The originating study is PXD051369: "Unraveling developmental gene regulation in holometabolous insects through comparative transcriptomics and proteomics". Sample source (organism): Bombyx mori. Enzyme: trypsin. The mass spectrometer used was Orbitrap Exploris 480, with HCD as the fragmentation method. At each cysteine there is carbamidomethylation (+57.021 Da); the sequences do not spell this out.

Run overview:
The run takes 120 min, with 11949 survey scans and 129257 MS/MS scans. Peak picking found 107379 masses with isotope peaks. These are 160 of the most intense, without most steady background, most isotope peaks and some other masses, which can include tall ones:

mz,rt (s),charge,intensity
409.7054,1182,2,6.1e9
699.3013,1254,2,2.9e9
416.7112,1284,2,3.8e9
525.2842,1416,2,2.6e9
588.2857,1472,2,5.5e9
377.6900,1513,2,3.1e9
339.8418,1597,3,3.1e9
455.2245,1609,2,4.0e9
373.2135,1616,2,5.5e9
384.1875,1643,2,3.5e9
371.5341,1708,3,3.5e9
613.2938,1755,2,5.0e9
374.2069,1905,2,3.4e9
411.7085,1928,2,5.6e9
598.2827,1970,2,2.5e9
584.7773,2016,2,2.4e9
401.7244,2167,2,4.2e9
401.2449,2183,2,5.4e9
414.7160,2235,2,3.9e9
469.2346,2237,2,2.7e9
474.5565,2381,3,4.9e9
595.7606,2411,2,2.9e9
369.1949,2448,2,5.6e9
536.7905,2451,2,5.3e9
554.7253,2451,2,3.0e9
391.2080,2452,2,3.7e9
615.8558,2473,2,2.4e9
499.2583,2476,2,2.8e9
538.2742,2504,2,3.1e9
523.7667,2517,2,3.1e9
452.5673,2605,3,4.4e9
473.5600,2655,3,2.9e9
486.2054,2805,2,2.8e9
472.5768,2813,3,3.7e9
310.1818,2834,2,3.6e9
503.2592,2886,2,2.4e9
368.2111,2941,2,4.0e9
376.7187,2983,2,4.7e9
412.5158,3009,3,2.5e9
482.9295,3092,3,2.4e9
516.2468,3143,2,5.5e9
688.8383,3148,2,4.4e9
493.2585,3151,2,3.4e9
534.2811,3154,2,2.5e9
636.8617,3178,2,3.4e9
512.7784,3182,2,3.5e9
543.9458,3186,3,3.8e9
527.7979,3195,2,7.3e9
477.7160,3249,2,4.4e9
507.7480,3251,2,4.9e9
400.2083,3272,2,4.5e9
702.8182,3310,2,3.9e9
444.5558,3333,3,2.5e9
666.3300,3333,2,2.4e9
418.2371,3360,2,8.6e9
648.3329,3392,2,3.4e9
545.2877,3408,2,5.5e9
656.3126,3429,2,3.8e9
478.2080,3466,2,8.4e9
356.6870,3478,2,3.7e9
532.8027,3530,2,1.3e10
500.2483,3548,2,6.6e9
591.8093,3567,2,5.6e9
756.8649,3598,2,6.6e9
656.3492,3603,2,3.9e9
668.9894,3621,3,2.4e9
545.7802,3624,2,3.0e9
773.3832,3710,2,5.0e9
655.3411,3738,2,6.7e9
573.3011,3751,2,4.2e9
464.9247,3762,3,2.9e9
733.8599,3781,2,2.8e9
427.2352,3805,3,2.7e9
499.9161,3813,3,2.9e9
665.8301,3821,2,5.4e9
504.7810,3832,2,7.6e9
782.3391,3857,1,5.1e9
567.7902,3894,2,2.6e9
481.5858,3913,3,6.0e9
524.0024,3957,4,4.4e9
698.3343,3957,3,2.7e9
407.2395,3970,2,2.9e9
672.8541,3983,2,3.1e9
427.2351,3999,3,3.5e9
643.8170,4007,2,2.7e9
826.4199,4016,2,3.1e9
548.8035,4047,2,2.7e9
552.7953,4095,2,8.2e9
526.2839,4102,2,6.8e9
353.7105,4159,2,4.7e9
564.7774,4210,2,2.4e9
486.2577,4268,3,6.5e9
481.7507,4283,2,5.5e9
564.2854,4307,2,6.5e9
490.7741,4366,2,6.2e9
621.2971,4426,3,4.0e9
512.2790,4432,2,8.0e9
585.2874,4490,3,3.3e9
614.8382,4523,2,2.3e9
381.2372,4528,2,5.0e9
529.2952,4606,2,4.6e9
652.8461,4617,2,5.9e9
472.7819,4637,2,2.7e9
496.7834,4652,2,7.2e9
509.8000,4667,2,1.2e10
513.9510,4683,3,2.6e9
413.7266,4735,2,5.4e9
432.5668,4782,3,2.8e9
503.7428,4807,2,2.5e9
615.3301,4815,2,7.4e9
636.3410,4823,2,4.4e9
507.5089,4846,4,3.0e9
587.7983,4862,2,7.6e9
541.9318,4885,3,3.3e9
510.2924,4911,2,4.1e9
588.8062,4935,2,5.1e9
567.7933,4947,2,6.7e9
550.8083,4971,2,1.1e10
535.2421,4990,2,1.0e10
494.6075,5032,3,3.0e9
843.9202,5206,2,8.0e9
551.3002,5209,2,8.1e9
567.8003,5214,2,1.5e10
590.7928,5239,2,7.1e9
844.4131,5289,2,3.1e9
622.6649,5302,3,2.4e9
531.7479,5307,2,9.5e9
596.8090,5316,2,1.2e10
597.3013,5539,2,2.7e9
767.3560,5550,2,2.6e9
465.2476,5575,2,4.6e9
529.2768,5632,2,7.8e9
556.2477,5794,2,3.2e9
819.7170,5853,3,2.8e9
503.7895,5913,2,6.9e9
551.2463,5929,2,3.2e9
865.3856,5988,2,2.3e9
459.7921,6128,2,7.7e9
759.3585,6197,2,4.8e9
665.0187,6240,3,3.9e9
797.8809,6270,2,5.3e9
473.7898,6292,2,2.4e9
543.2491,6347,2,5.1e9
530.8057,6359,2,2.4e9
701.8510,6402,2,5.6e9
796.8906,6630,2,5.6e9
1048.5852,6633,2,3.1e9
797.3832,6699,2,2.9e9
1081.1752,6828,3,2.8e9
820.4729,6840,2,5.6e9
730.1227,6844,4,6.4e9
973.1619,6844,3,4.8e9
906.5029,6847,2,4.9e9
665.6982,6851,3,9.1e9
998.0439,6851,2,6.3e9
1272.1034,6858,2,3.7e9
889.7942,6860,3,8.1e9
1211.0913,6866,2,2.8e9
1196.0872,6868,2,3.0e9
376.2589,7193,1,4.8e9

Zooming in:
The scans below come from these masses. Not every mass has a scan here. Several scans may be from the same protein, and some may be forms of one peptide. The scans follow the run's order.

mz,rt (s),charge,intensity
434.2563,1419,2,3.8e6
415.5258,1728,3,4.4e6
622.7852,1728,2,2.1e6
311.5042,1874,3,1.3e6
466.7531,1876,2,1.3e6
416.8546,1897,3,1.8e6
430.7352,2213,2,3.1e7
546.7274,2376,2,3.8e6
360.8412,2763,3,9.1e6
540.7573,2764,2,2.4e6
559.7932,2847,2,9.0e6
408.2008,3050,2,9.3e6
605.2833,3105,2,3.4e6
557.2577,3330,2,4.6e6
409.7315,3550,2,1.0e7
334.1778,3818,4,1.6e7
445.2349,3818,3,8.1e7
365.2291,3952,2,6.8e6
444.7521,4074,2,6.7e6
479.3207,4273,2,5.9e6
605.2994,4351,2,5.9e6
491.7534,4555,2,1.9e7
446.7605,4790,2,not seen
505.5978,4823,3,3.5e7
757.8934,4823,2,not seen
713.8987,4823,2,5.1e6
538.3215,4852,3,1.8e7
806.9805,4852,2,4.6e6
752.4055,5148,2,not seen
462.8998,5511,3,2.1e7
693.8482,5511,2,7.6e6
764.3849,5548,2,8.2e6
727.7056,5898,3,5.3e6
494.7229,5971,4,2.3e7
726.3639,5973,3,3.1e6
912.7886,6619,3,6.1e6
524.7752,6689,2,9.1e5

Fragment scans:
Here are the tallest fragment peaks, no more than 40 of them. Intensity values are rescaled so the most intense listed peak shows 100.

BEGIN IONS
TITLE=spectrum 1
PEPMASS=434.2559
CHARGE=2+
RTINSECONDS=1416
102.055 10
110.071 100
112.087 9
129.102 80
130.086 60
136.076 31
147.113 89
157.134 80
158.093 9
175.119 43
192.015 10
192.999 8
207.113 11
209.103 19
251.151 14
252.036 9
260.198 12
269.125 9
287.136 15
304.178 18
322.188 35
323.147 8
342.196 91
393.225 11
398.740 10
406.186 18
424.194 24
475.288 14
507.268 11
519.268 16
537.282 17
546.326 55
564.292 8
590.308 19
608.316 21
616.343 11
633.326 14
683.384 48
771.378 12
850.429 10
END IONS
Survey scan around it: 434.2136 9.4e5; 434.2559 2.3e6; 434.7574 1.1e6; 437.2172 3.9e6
Marked peaks: imm. H (110.071); y1-H2O+ (129.102); y1-NH3+ (130.086); y1+ (147.113); a2+ (157.134); internal HA (209.103); internal LH (251.151); y2+ (260.198); internal ANT-H2O (269.125); internal ANT (287.136); b3-H2O+ (304.178); b3+ (322.188); internal HAN (323.147); y6++ (342.196); b4+ (393.225); y7++ (398.740); internal HANT (424.194); y4+ (475.288); b5+ (507.268); y5+ (546.326); b6-H2O+ (590.308); b6+ (608.316); y6+ (683.384)
Proposed sequence: ALHANTIK - 99%

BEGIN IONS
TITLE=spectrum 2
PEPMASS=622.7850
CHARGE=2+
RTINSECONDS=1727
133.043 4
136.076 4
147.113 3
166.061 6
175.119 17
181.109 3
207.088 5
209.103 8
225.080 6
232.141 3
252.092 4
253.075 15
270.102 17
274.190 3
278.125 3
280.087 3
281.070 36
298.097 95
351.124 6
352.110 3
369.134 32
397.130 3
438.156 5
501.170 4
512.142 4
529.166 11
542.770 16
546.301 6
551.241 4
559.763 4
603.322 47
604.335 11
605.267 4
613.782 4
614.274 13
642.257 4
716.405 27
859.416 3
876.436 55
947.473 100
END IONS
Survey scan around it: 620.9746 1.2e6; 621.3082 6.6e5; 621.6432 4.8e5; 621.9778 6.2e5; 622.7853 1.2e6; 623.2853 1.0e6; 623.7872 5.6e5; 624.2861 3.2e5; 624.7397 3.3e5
Marked peaks: a1+ (133.043); y1+ (175.119); internal HA-CO (181.109); internal HA (209.103); a2+ (270.102); y2+ (274.190); b2-H2O+ (280.087); b2+ (298.097); b3-H2O+ (351.124); b3+ (369.134); a4+ (501.170); b4+ (529.166); y10++ (542.770); y5+ (546.301); y6+ (603.322); precursor-H2O++ (613.782); precursor-NH3++ (614.274); y7+ (716.405); y8-NH3+ (859.416); y8+ (876.436); y9+ (947.473)
Proposed sequence: CHACIGGTNVR - 99%

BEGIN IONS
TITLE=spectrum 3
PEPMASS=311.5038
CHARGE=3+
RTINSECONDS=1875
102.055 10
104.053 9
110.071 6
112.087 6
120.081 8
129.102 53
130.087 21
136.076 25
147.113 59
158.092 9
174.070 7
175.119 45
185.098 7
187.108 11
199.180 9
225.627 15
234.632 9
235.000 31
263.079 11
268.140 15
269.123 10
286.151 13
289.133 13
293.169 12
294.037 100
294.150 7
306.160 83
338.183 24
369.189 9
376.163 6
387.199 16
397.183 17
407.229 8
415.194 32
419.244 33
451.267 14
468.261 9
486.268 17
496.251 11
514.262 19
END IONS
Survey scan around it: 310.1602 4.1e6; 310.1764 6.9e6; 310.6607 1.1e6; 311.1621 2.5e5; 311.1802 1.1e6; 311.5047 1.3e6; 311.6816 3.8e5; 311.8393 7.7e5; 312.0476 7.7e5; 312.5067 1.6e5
Marked peaks: a1+ (102.055); imm. M (104.053); imm. R-NH3 (112.087); y1-NH3+ (158.092); y1+ (175.119); b2-H2O+ (268.140); b2-NH3+ (269.123); b2+ (286.151); y2-NH3+ (289.133); y2+ (306.160); a3+ (387.199); b3-H2O+ (397.183); b3+ (415.194); y3+ (419.244); a4+ (486.268); b4-H2O+ (496.251); b4+ (514.262)
Proposed sequence: EREVIMR - 99%

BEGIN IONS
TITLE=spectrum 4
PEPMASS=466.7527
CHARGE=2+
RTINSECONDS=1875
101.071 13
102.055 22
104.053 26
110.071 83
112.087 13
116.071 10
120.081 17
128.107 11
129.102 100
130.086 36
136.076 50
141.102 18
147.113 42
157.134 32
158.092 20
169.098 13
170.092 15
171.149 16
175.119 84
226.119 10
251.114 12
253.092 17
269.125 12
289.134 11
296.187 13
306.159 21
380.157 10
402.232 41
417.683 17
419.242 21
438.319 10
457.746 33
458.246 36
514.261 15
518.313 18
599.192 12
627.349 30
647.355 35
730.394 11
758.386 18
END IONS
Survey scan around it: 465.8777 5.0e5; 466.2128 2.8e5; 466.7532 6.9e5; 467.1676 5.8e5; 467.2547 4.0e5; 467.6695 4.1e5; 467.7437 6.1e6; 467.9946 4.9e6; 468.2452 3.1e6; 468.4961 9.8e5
The same neutral mass as scan 3, at another charge and at about the same time. The peaks in common include scan 3's b4+, y1+, y2+ and y3+.
Marked peaks: a1+ (102.055); imm. M (104.053); imm. R-NH3 (112.087); y1-NH3+ (158.092); y1+ (175.119); b2-NH3+ (269.125); y2-NH3+ (289.134); y2+ (306.159); y6++ (402.232); y3+ (419.242); precursor-H2O++ (457.746); precursor-H2O++ iso1 (458.246); b4+ (514.261); y4+ (518.313); b5+ (627.349); y5+ (647.355); a6+ (730.394); b6+ (758.386)
Proposed sequence: EREVIMR - 99%

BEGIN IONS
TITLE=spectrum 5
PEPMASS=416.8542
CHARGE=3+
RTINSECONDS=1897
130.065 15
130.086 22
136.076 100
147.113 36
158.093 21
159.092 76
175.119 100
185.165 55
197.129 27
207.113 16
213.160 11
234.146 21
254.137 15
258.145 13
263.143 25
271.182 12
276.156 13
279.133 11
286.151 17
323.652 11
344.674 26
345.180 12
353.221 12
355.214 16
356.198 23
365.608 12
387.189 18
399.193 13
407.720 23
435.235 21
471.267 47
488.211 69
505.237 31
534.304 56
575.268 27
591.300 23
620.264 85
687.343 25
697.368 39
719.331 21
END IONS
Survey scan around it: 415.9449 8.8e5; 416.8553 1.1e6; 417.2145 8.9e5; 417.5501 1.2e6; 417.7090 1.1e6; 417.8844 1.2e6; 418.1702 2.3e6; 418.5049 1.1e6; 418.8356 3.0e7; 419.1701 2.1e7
Marked peaks: y1-NH3+ (130.086); y1+ (147.113); imm. W (159.092); y2+ (234.146); y5-H2O++ (279.133); b4+ (488.211); y5+ (575.268)
Proposed sequence: RSEDWPEDSK - 90%

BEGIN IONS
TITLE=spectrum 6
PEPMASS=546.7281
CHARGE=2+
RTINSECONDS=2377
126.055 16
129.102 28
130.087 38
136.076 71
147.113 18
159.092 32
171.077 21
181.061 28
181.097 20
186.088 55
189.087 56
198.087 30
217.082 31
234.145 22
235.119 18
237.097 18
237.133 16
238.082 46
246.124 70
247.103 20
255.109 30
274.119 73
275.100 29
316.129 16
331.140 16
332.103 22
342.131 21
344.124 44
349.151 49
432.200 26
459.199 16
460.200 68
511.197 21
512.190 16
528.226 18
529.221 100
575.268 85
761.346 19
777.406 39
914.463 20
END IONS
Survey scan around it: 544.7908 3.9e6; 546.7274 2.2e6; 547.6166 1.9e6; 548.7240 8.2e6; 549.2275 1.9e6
Compared with scan 5, the neutral mass is about 156.10 Da lighter. The peaks in common include that scan's y1+, y2+ and y5+.
Marked peaks: y1-H2O+ (129.102); y1-NH3+ (130.087); y1+ (147.113); imm. W (159.092); a2+ (189.087); b2+ (217.082); y2+ (234.145); internal PED (342.131); y4-H2O+ (460.200); y5+ (575.268); y6+ (761.346)
Proposed sequence: SEDWPEDSK - 98%

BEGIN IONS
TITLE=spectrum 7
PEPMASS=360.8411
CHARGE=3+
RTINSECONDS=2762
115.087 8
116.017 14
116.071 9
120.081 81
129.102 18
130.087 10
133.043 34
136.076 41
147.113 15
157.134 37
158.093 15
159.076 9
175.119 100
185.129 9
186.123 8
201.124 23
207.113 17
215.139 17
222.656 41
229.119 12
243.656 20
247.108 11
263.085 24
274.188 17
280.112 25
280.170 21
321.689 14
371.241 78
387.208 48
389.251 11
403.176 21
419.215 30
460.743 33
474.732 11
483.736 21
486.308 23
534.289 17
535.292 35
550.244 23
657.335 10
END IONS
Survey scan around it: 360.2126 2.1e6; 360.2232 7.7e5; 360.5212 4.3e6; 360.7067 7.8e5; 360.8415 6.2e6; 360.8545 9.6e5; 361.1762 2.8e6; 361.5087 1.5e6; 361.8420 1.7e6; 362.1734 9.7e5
Marked peaks: imm. F (120.081); a1+ (133.043); y1-NH3+ (158.093); y1+ (175.119); y3++ (186.123); y2+ (274.188); a2+ (280.112); y5++ (321.689); y3+ (371.241); y6++ (387.208); internal MRD (403.176); y7++ (460.743); internal FMRD (550.244)
Proposed sequence: CFMRDPVR - 99%

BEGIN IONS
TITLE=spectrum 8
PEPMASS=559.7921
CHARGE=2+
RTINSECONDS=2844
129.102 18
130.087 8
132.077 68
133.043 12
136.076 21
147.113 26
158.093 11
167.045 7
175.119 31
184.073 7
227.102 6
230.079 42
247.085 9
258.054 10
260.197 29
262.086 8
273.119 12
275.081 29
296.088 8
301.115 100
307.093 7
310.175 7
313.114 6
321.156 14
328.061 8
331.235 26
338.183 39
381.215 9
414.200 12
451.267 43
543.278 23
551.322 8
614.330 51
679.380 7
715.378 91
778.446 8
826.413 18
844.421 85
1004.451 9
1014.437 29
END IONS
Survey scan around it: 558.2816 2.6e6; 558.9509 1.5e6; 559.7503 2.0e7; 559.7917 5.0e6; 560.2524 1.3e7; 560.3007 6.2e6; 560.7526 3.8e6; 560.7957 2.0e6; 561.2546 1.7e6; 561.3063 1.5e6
Marked peaks: y1-H2O+ (129.102); y1-NH3+ (130.087); imm. Y (136.076); y1+ (147.113); y2+ (310.175); y3+ (381.215); y5+ (551.322); y6+ (679.380); y7+ (778.446)
Proposed sequence: NPEVQAVAYK - 90%
Probably mixed in: NCETYIYR (2+), giving y1+ (175.119); b2+ (275.081); y2+ (338.183); y3+ (451.267); y4+ (614.330); y5+ (715.378); y6+ (844.421); y7+ (1004.451)

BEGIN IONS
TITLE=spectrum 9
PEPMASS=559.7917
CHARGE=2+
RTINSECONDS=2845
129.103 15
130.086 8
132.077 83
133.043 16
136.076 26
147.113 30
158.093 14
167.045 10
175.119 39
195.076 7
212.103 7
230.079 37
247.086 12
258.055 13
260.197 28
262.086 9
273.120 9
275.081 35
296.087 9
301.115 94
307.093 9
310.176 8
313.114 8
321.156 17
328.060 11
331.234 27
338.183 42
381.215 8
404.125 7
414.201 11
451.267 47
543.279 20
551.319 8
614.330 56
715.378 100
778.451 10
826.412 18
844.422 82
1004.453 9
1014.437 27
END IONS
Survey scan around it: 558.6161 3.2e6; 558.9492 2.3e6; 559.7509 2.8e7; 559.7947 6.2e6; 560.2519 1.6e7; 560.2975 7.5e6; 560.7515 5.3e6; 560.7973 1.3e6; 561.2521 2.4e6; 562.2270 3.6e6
Same precursor as scan 8 and at about the same time. Shared peaks include that scan's y1+, y2+, y3+, y5+ and y7+.
Marked peaks: y1-H2O+ (129.103); y1-NH3+ (130.086); imm. Y (136.076); y1+ (147.113); b2-NH3+ (195.076); b2+ (212.103); y2+ (310.176); y3+ (381.215); y5+ (551.319); y7+ (778.451)
Proposed sequence: NPEVQAVAYK - 90%
Probably mixed in: NCETYIYR (2+), giving y1+ (175.119); b2+ (275.081); y2+ (338.183); b3+ (404.125); y3+ (451.267); y4+ (614.330); y5+ (715.378); y6+ (844.422); y7+ (1004.453)

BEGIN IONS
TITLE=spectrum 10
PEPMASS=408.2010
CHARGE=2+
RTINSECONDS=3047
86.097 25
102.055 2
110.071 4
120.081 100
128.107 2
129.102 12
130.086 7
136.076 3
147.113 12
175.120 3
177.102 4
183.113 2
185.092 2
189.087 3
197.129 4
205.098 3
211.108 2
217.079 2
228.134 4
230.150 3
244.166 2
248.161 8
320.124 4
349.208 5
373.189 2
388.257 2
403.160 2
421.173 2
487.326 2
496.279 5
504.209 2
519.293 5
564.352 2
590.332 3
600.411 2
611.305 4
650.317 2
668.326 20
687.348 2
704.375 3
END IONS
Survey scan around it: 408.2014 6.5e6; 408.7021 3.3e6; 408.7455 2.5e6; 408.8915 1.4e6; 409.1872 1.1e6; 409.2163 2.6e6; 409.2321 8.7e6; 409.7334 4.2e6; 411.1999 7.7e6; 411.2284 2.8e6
Marked peaks: imm. F (120.081); y1-H2O+ (129.102); y1-NH3+ (130.086); y1+ (147.113); a2+ (177.102); b2+ (205.098); y2-H2O+ (230.150); y2+ (248.161); b3+ (320.124); y3+ (349.208); internal GDFT (421.173); y4+ (496.279); y5+ (611.305); y6-H2O+ (650.317); y6+ (668.326)
Proposed sequence: FGDFTTK - 99%

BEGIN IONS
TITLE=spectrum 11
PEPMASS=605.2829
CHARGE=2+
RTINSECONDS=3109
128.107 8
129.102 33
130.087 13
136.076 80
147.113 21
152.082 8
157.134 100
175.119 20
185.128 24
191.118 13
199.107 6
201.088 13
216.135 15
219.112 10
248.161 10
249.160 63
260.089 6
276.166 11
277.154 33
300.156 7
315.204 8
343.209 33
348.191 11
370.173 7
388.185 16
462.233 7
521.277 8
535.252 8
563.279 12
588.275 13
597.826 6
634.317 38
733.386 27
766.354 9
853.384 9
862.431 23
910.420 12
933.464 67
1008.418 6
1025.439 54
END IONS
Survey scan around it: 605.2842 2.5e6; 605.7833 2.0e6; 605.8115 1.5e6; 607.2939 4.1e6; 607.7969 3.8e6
Marked peaks: y1-H2O+ (129.102); y1-NH3+ (130.087); y1+ (147.113); a2+ (157.134); b2+ (185.128); y2+ (248.161); internal N[Deamidated]GS (260.089); b3+ (300.156); y4+ (521.277); y6+ (766.354); y7+ (853.384); y8+ (910.420); y9-NH3+ (1008.418); y9+ (1025.439)
Proposed sequence: ALN[Deamidated]GSMNCITK - 99%

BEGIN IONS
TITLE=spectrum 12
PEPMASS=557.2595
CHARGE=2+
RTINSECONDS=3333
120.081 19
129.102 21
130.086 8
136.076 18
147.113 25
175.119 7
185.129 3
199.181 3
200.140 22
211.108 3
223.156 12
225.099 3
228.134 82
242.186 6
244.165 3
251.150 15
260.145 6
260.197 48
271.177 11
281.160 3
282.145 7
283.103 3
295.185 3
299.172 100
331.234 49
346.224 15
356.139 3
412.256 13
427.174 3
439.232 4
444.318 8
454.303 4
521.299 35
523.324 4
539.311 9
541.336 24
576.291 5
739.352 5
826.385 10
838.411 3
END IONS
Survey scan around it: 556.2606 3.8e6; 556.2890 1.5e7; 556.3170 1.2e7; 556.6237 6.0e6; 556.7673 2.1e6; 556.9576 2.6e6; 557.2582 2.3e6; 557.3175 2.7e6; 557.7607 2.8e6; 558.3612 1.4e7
Marked peaks: -
Proposed sequence: no confident match

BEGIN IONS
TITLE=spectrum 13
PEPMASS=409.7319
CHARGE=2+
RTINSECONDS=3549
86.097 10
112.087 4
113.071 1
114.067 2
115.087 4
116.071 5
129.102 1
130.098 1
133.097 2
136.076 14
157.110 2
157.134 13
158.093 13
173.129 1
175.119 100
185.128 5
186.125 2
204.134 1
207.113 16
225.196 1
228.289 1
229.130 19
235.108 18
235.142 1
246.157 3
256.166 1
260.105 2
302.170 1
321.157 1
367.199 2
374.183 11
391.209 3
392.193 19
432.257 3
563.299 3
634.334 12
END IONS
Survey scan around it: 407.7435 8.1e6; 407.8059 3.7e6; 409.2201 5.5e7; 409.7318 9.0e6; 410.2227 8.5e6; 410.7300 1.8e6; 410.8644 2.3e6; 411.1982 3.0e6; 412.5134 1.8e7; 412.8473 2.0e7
Marked peaks: imm. L/I (86.097); imm. R-NH3 (112.087); y1-H2O+ (157.110); a2+ (157.134); y1-NH3+ (158.093); y1+ (175.119); b2+ (185.128); b3+ (256.166); y4+ (432.257); y5+ (563.299); y6+ (634.334)
Proposed sequence: AIAMSLGR - 95%

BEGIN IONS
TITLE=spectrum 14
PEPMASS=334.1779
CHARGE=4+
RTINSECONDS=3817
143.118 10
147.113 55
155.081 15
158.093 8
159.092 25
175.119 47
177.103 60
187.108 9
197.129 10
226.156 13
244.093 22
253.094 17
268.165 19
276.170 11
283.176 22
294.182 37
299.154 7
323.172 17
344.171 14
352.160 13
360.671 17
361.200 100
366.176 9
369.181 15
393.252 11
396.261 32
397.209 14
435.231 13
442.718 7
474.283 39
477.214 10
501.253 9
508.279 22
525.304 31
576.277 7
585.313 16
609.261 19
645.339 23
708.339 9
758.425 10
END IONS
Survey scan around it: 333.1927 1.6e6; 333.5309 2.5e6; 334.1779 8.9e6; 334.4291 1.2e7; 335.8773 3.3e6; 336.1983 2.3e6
Marked peaks: y1+ (147.113); b3-H2O++ (158.093); a2+ (177.103); y3++ (197.129); y2-H2O+ (276.170); y2+ (294.182); y5++ (323.172); internal HDV (352.160); internal IHD (366.176); y3+ (393.252); y7-NH3++ (435.231); y8++ (501.253); y4+ (508.279); b5+ (576.277); y5+ (645.339); y6+ (758.425)
Proposed sequence: GFKDQIHDVFK - 99%
Probably mixed in: KPGLEIWR (3+), giving y1+ (175.119); b2+ (226.156); b3+ (283.176); y2+ (361.200); b4+ (396.261); y3+ (474.283); b5+ (525.304)

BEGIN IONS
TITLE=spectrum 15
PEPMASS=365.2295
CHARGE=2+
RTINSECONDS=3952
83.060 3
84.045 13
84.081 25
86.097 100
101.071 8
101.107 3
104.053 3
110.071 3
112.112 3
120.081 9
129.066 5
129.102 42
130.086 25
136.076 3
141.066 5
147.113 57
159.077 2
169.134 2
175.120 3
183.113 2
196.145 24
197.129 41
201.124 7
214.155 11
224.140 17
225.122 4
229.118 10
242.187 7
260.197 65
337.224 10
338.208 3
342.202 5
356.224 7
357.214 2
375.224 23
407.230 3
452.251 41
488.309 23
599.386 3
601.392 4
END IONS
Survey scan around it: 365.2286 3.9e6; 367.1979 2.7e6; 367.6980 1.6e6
Marked peaks: imm. K-NH3 (84.081); imm. L/I (86.097); a2+ (101.071); imm. K (101.107); b2+ (129.066); y1-H2O+ (129.102); y1-NH3+ (130.086); y1+ (147.113); internal LD-CO (201.124); a3+ (214.155); b3-H2O+ (224.140); internal LD (229.118); y2-H2O+ (242.187); y2+ (260.197); b4-H2O+ (337.224); internal ILD (342.202); precursor-H2O++ (356.224); y3-H2O+ (357.214); y3+ (375.224); b5-H2O+ (452.251); y4+ (488.309); y5+ (601.392)
Proposed sequence: AGILDIK - 99%

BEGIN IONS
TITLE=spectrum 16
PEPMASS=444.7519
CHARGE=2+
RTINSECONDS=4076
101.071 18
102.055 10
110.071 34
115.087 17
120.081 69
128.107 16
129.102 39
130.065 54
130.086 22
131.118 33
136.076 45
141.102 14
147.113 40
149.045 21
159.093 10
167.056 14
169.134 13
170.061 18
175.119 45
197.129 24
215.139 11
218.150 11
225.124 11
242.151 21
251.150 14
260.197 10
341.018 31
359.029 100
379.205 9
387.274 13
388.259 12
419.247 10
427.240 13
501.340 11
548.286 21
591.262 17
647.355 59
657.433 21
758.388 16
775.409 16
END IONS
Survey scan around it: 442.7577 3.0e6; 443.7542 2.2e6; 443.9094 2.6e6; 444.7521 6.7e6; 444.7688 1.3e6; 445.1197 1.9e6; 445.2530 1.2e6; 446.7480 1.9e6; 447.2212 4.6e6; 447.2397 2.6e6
Marked peaks: imm. Q (101.071); imm. E (102.055); y1+ (175.119); b2-NH3+ (225.124); b2+ (242.151); y6-H2O++ (379.205); y3+ (419.247); y4+ (548.286); y5+ (647.355); y6-NH3+ (758.388); y6+ (775.409)
Proposed sequence: LQVEIMR - 95%

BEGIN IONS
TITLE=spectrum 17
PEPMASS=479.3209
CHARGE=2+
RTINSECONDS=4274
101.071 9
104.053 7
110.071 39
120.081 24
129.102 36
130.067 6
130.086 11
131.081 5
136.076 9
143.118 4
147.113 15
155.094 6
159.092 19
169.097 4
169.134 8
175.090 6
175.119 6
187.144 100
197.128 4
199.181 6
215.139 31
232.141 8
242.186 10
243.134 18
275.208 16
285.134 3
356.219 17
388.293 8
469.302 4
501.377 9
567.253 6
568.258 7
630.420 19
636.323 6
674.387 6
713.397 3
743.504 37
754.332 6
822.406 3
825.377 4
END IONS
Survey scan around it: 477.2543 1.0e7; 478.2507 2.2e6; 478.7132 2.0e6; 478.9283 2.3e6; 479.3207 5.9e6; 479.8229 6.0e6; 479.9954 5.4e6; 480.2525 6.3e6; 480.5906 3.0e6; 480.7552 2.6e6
Marked peaks: y1-H2O+ (129.102); y1-NH3+ (130.086); y1+ (147.113); a2+ (187.144); b2-H2O+ (197.128); b2+ (215.139); internal LK (242.186); internal IE (243.134); y2+ (275.208); internal LIE (356.219); y3+ (388.293); internal LIEI (469.302); y4+ (501.377); y5+ (630.420); y6+ (743.504)
Proposed sequence: TLIEILKK - 98%

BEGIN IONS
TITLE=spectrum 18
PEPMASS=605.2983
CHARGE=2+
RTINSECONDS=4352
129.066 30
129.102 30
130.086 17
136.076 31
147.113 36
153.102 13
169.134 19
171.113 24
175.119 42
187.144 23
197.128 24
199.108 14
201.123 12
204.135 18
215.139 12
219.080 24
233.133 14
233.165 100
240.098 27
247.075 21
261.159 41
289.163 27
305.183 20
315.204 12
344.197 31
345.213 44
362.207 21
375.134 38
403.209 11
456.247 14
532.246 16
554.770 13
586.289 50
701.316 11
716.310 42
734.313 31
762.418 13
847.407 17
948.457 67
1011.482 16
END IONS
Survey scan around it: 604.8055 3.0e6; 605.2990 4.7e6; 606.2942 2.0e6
Marked peaks: y1-H2O+ (129.102); y1-NH3+ (130.086); imm. Y (136.076); y1+ (147.113); a2+ (171.113); b2+ (199.108); y2+ (204.135); y3+ (305.183); y9++ (554.770); y8+ (1011.482)
Proposed sequence: TPDEYWITGK - 90%

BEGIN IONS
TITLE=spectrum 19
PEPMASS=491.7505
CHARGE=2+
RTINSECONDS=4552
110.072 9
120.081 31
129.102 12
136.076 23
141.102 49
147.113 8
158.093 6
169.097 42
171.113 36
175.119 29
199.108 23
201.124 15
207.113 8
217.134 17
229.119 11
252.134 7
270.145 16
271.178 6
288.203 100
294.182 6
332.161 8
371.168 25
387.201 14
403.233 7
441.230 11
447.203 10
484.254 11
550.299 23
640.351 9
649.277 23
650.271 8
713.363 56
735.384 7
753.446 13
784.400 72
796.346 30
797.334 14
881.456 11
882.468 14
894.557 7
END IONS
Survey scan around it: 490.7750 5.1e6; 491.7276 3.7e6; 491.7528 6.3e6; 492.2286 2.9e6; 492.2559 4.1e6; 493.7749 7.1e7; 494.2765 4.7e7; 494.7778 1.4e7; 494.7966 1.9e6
Marked peaks: imm. F (120.081); imm. Y (136.076); internal PA-CO (141.102); y1-NH3+ (158.093); internal PA (169.097); a2+ (171.113); y1+ (175.119); b2+ (199.108); internal DL-CO (201.124); internal DL (229.119); b3-H2O+ (252.134); b3+ (270.145); y2-NH3+ (271.178); y2+ (288.203); internal PAY (332.161); y3+ (403.233); y7++ (441.230); y4+ (550.299); y5+ (713.363); y6+ (784.400); y7+ (881.456)
Proposed sequence: TPAYFDLR - 90%

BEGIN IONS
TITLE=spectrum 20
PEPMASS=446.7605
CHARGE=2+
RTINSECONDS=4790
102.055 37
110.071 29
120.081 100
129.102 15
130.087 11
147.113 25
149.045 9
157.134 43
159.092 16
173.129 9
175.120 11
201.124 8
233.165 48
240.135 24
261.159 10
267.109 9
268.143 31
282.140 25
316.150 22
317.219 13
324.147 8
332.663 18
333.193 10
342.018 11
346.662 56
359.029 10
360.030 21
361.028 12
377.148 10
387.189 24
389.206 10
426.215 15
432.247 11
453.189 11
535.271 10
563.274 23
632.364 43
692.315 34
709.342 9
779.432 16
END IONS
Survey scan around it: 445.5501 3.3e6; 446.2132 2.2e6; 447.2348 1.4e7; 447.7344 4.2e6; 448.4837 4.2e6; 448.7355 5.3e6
Marked peaks: imm. F (120.081); y1-H2O+ (129.102); y1-NH3+ (130.087); y1+ (147.113); a2+ (233.165); b2+ (261.159); internal SID (316.150); y3+ (317.219); internal SIDA (387.189); y4+ (432.247); y6+ (632.364); y7+ (779.432)
Proposed sequence: LFSIDAVK - 98%

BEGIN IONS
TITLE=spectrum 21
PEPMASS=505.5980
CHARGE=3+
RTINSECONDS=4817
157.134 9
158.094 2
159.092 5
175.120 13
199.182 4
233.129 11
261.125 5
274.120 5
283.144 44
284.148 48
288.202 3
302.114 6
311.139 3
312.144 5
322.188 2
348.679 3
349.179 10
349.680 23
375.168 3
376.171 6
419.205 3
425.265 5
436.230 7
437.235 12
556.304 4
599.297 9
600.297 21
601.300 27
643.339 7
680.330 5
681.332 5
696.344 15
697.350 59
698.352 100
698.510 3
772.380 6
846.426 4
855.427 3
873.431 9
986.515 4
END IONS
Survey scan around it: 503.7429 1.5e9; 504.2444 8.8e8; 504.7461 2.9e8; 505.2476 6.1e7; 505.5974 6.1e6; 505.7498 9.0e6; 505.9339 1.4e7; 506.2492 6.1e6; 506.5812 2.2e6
Marked peaks: y1-NH3+ (158.094); imm. W (159.092); y1+ (175.120); y2+ (288.202); y3+ (425.265); y4+ (556.304); y5+ (643.339); y6+ (772.380); b7-NH3+ (855.427); y7+ (873.431); y8+ (986.515)
Proposed sequence: KVDWLTESMHLR - 90%

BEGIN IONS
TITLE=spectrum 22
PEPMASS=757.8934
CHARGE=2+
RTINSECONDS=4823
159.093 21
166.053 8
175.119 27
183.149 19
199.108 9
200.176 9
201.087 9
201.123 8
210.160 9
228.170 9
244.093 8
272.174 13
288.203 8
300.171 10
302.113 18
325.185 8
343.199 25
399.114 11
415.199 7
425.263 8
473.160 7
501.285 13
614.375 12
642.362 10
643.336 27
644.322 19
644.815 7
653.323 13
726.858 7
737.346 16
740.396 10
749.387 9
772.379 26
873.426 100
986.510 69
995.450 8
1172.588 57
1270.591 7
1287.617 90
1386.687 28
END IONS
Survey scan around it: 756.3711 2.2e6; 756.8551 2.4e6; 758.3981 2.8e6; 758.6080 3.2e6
Same neutral mass as scan 21, in a different charge state and at about the same time. Shared peaks include scan 21's y1+, y2+, y3+, y5+, y6+, y7+ and y8+.
Marked peaks: imm. W (159.093); y1+ (175.119); a2+ (200.176); b2-H2O+ (210.160); b2+ (228.170); internal WL-CO (272.174); y2+ (288.203); internal WL (300.171); internal DW (302.113); b3-H2O+ (325.185); b3+ (343.199); internal DWL (415.199); y3+ (425.263); b5+ (642.362); y5+ (643.336); precursor-NH3++ (749.387); y6+ (772.379); y7+ (873.426); y8+ (986.510); y9+ (1172.588); y10-NH3+ (1270.591); y10+ (1287.617); y11+ (1386.687)
Proposed sequence: KVDWLTESMHLR - 99%

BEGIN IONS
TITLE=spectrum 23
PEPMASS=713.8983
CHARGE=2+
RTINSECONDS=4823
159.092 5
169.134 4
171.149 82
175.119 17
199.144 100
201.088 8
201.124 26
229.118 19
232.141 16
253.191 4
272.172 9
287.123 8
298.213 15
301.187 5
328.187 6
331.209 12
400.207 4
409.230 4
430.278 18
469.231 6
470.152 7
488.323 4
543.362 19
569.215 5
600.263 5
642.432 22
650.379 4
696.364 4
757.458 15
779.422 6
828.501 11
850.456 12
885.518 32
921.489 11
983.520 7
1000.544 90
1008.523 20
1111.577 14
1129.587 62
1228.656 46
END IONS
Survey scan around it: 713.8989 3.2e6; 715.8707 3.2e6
Marked peaks: a2+ (171.149); y1+ (175.119); b2+ (199.144); internal VE-CO (201.124); internal VE (229.118); y2+ (232.141); b3+ (298.213); internal VVE (328.187); y3+ (331.209); y4+ (430.278); y5+ (543.362); y6+ (642.432); y7+ (757.458); y8+ (828.501); y9+ (885.518); y10-NH3+ (983.520); y10+ (1000.544); y11-H2O+ (1111.577); y11+ (1129.587); y12+ (1228.656)
Proposed sequence: VVVEN[Deamidated]GADVIVVGR - 99%

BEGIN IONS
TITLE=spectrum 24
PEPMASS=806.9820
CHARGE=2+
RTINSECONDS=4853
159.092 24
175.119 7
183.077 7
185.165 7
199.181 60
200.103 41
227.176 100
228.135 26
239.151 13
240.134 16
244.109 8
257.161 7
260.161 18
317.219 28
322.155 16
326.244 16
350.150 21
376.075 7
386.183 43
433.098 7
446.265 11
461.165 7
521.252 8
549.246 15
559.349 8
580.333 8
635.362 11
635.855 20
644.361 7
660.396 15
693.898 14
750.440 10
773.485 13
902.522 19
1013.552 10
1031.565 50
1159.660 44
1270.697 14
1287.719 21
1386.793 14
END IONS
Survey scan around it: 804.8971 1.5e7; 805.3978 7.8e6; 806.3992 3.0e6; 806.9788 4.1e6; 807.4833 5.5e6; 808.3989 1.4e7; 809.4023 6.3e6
Marked peaks: a2+ (199.181); b2+ (227.176); internal VQ (228.135); internal QK (257.161); y3+ (317.219); b3+ (326.244); y4+ (446.265); y5+ (559.349); y10++ (580.333); y11-H2O++ (635.362); y11-NH3++ (635.855); y11++ (644.361); y6+ (660.396); y12++ (693.898); y13++ (750.440); y7+ (773.485); y8+ (902.522); y9-H2O+ (1013.552); y9+ (1031.565); y10+ (1159.660); y11-NH3+ (1270.697); y11+ (1287.719); y12+ (1386.793)
Proposed sequence: ILVQKEELTLEGIK - 99%

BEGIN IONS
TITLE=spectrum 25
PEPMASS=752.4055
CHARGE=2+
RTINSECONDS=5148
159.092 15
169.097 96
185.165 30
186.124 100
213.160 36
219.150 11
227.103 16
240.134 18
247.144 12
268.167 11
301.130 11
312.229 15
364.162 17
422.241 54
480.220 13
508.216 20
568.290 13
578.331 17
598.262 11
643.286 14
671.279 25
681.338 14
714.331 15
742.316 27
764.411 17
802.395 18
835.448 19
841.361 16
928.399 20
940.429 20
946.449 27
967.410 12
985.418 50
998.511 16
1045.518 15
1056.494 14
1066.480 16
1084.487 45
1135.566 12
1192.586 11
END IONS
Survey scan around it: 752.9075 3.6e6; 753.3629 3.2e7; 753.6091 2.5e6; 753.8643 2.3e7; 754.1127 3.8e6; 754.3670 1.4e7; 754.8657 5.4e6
Marked peaks: a2+ (185.165); b2+ (213.160); b3+ (312.229); y7+ (802.395); y9+ (946.449); y10+ (1045.518); y11+ (1192.586)
Proposed sequence: IVVFVGSPVNTDEK - 90%

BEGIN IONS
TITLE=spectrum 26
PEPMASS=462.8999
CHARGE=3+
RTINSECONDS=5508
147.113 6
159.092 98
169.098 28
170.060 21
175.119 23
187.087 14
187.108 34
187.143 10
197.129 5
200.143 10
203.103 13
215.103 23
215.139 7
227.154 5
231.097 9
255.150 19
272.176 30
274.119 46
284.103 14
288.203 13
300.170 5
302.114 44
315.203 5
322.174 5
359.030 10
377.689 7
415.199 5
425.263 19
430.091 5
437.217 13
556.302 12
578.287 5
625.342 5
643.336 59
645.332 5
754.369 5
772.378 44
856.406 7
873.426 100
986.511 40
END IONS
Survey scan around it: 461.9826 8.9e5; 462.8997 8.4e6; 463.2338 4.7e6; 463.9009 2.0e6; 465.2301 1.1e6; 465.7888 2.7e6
Compared with scan 21, this peptide measures about 128.09 Da lighter. Recurring here: that scan's y1+, y2+, y3+, y4+, y5+, y6+, y7+ and y8+.
Marked peaks: imm. W (159.092); y1+ (175.119); a2+ (187.108); internal LT-CO (187.143); internal LT-H2O (197.129); internal TE-CO (203.103); b2+ (215.103); internal LT (215.139); internal TE (231.097); internal WL-CO (272.176); internal DW-CO (274.119); y2+ (288.203); internal WL (300.170); internal DW (302.114); y5++ (322.174); y6-H2O++ (377.689); internal DWL (415.199); y3+ (425.263); y7++ (437.217); y4+ (556.302); y9-NH3++ (578.287); y5+ (643.336); y6-H2O+ (754.369); y6+ (772.378); y7-NH3+ (856.406); y7+ (873.426); y8+ (986.511)
Proposed sequence: VDWLTESMHLR - 99%

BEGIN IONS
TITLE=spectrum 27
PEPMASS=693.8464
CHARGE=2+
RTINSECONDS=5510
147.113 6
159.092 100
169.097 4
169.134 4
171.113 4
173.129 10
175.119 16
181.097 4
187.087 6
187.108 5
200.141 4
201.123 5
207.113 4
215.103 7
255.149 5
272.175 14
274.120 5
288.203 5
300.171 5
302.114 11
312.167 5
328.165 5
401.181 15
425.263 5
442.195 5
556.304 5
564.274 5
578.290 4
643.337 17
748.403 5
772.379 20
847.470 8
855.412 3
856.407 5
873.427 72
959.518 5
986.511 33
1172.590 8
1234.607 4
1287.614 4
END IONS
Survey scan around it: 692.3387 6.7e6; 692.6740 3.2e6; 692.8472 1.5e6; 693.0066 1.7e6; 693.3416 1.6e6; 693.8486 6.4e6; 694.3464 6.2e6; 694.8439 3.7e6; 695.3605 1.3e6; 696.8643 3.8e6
Same neutral mass as scan 26, at another charge and at about the same time. The peaks in common include scan 26's y1+, y2+, y3+, y4+, y5+, y6+, y7+ and y8+.
Marked peaks: imm. W (159.092); y1+ (175.119); a2+ (187.108); b2+ (215.103); internal WL-CO (272.175); internal DW-CO (274.120); y2+ (288.203); internal WL (300.171); internal DW (302.114); b3+ (401.181); y3+ (425.263); y4+ (556.304); y9-NH3++ (578.290); y5+ (643.337); y6+ (772.379); y7-H2O+ (855.412); y7-NH3+ (856.407); y7+ (873.427); y8+ (986.511); y9+ (1172.590); y10+ (1287.614)
Proposed sequence: VDWLTESMHLR - 99%

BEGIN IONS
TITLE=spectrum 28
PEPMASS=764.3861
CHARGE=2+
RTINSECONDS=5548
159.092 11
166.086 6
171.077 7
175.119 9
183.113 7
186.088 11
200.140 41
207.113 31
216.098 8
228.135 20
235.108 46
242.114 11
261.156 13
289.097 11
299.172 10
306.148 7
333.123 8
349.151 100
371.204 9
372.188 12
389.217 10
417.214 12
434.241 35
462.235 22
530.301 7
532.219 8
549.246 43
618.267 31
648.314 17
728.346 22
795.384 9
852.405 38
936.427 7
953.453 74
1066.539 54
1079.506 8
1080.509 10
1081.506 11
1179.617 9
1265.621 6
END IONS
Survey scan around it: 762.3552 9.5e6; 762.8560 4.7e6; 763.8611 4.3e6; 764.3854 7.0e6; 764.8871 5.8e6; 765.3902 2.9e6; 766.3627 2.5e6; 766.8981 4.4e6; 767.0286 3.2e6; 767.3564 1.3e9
Marked peaks: internal AN (186.088); internal NI-CO (200.140); a2+ (207.113); internal NI (228.135); b2+ (235.108); y2+ (261.156); internal CQ (289.097); internal ANI (299.172); b3+ (349.151); y3-H2O+ (371.204); y3-NH3+ (372.188); y3+ (389.217); a4+ (434.241); b4+ (462.235); y4-NH3+ (532.219); y4+ (549.246); y5+ (648.314); y6+ (795.384); y7+ (852.405); y8-NH3+ (936.427); y8+ (953.453); y9+ (1066.539); y10+ (1179.617)
Proposed sequence: YANIITGFVCQNK - 99%

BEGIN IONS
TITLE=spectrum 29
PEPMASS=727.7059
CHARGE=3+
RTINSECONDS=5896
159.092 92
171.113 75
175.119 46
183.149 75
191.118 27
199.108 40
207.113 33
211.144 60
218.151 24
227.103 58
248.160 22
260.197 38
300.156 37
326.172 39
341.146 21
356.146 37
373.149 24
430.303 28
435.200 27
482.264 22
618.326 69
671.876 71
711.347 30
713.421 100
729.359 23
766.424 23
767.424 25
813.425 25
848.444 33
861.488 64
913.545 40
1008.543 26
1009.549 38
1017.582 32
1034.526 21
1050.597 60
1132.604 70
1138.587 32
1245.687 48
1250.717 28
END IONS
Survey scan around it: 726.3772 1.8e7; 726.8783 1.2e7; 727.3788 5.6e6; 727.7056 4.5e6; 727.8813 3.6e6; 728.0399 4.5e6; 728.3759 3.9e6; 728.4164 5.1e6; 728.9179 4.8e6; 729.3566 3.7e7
Marked peaks: imm. W (159.092); b2+ (171.113); y2+ (260.197); b3+ (300.156); internal PGEG (341.146); internal GEW (373.149); y4+ (430.303); y7+ (713.421); y16++ (848.444); y9+ (913.545); y19++ (1034.526); y10+ (1050.597); y12+ (1250.717)
Proposed sequence: IGEWADCVTVHSLPGEGILK - 99%
Probably mixed in: IPLDGVAMQTVLAK (2+), giving b2+ (211.144); y2+ (218.151); y8+ (861.488); y10+ (1017.582); y11+ (1132.604); y12+ (1245.687)

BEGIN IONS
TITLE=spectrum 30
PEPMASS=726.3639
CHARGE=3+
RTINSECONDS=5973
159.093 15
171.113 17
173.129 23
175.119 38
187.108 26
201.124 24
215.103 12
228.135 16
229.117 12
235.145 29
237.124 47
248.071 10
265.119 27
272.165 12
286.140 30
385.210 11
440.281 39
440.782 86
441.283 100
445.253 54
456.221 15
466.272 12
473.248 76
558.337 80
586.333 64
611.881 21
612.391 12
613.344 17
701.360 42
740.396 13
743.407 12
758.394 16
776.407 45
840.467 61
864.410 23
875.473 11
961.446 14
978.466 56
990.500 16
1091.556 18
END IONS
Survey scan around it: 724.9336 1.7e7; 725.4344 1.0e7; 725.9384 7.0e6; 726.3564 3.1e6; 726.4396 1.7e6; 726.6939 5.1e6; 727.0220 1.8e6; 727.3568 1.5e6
Marked peaks: b2+ (171.113); y1+ (175.119); y4++ (237.124); b3+ (286.140); b4+ (385.210); y4-NH3+ (456.221); y4+ (473.248); y5+ (586.333); y6+ (701.360); b7+ (740.396); y8-NH3+ (961.446); y8+ (978.466); y9+ (1091.556)
Proposed sequence: GIDVQQVSCVINYDLPSNR - 99%

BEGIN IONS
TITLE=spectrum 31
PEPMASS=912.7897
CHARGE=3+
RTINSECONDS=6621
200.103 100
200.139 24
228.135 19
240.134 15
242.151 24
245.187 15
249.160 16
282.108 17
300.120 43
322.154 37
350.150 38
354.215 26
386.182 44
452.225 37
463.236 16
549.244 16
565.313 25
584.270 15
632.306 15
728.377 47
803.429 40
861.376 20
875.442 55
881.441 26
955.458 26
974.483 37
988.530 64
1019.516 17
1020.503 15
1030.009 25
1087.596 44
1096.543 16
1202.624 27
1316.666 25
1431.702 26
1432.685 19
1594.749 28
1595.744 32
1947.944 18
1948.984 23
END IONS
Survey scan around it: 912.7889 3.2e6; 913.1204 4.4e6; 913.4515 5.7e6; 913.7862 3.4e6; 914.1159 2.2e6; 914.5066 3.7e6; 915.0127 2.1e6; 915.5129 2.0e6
Marked peaks: y2+ (245.187); b15++ (881.441); y12+ (1316.666)
Proposed sequence: ALKDIEDFYHTSIVEM[Oxidation]PSDVANLI - 60%

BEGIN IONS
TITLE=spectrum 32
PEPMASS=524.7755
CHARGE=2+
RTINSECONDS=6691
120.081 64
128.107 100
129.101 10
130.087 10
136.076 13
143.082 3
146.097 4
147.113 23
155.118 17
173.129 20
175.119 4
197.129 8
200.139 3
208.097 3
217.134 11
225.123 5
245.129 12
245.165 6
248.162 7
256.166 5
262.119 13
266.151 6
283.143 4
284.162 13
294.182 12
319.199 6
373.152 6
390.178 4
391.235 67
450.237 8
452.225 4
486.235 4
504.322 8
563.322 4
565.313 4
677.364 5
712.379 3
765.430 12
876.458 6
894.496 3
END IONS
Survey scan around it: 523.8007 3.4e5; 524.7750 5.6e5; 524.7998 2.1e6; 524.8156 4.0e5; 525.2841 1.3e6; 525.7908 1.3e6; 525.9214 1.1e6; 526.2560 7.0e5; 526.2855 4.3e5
Marked peaks: imm. F (120.081); y1-H2O+ (129.101); y1-NH3+ (130.087); y1+ (147.113); a2+ (197.129); b2-NH3+ (208.097); b2+ (225.123); y2+ (248.162); y3+ (319.199); y4+ (450.237); b4+ (486.235); y5+ (563.322); y6+ (677.364)
Proposed sequence: [Gln->pyro-Glu]-QLFNIMATK - 90%

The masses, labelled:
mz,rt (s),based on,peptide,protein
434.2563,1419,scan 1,ALHANTIK,Eukaryotic initiation factor 4A (Q1HPW2)
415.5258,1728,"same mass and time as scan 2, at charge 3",CHACIGGTNVR,Eukaryotic initiation factor 4A (Q1HPW2)
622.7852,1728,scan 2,CHACIGGTNVR,Eukaryotic initiation factor 4A (Q1HPW2)
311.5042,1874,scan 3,EREVIMR,Eukaryotic initiation factor 4A (Q1HPW2)
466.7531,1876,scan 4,EREVIMR,Eukaryotic initiation factor 4A (Q1HPW2)
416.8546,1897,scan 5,RSEDWPEDSK,Eukaryotic initiation factor 4A (Q1HPW2)
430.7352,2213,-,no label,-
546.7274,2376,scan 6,SEDWPEDSK,Eukaryotic initiation factor 4A (Q1HPW2)
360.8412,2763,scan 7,CFMRDPVR,Eukaryotic initiation factor 4A (Q1HPW2)
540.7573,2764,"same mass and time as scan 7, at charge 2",CFMRDPVR,Eukaryotic initiation factor 4A (Q1HPW2)
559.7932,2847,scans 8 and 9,NPEVQAVAYK,Uridine 5'-monophosphate synthase (Q2F642)
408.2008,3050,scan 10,FGDFTTK,Uridine 5'-monophosphate synthase (Q2F642)
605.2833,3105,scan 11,ALN[Deamidated]GSMNCITK,Uridine 5'-monophosphate synthase (Q2F642)
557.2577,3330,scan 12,no label,-
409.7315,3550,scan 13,AIAMSLGR,26S proteasome non-ATPase regulatory subunit 4 (Q2F5X3)
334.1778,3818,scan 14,GFKDQIHDVFK,Eukaryotic initiation factor 4A (Q1HPW2)
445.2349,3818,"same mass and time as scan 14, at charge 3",GFKDQIHDVFK,Eukaryotic initiation factor 4A (Q1HPW2)
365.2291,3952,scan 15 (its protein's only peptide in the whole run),AGILDIK,NACHT and WD repeat domain-containing protein 2 (A0A8R2AIY1) (rests on one peptide)
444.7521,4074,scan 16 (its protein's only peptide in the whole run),LQVEIMR,Tropomyosin-1 (A0A8R2M529) (rests on one peptide)
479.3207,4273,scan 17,TLIEILKK,Uridine 5'-monophosphate synthase (Q2F642)
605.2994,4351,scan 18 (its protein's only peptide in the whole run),TPDEYWITGK,Vacuolar fusion protein CCZ1-like protein (A0A8R2AKZ4) (rests on one peptide)
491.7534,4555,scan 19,TPAYFDLR,Uridine 5'-monophosphate synthase (Q2F642)
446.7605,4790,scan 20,LFSIDAVK,Uridine 5'-monophosphate synthase (Q2F642)
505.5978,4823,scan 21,KVDWLTESMHLR,Eukaryotic initiation factor 4A (Q1HPW2)
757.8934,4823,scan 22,KVDWLTESMHLR,Eukaryotic initiation factor 4A (Q1HPW2)
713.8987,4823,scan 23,VVVEN[Deamidated]GADVIVVGR,Uridine 5'-monophosphate synthase (Q2F642)
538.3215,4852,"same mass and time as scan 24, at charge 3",ILVQKEELTLEGIK,Eukaryotic initiation factor 4A (Q1HPW2)
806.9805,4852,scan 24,ILVQKEELTLEGIK,Eukaryotic initiation factor 4A (Q1HPW2)
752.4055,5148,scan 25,IVVFVGSPVNTDEK,26S proteasome non-ATPase regulatory subunit 4 (Q2F5X3)
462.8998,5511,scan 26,VDWLTESMHLR,Eukaryotic initiation factor 4A (Q1HPW2)
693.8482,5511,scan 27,VDWLTESMHLR,Eukaryotic initiation factor 4A (Q1HPW2)
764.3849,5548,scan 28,YANIITGFVCQNK,Uridine 5'-monophosphate synthase (Q2F642)
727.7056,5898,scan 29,IGEWADCVTVHSLPGEGILK,Uridine 5'-monophosphate synthase (Q2F642)
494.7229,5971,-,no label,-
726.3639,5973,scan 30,GIDVQQVSCVINYDLPSNR,Eukaryotic initiation factor 4A (Q1HPW2)
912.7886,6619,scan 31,ALKDIEDFYHTSIVEM[Oxidation]PSDVANLI (uncertain),"Eukaryotic initiation factor 4A (Q1HPW2), if the peptide is right"
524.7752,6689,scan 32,[Gln->pyro-Glu]-QLFNIMATK,Uridine 5'-monophosphate synthase (Q2F642)

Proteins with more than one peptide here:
- Scans 1, 2, 3, 4, 5, 6, 7, 14, 21, 22, 24, 26, 27 and 30: 11 peptides of Eukaryotic initiation factor 4A (692781, Q1HPW2). These scans cover residues 8-17, 146-156, 184-191, 205-215, 240-261, 298-309, 324-330 and 349-367 of its 420 residues. Scan 31 may belong here too.
- Scans 8, 9, 10, 11, 17, 19, 20, 23, 28, 29 and 32: 10 peptides of Uridine 5'-monophosphate synthase (692850, Q2F642). These scans cover residues 13-27, 32-39, 175-182, 231-239, 322-352, 382-394, 428-441 and 448-457 of its 473 residues.
- Scans 13 and 25: 2 peptides of 26S proteasome non-ATPase regulatory subunit 4 (778515, Q2F5X3). These scans cover residues 108-121 and 263-270 of its 362 residues.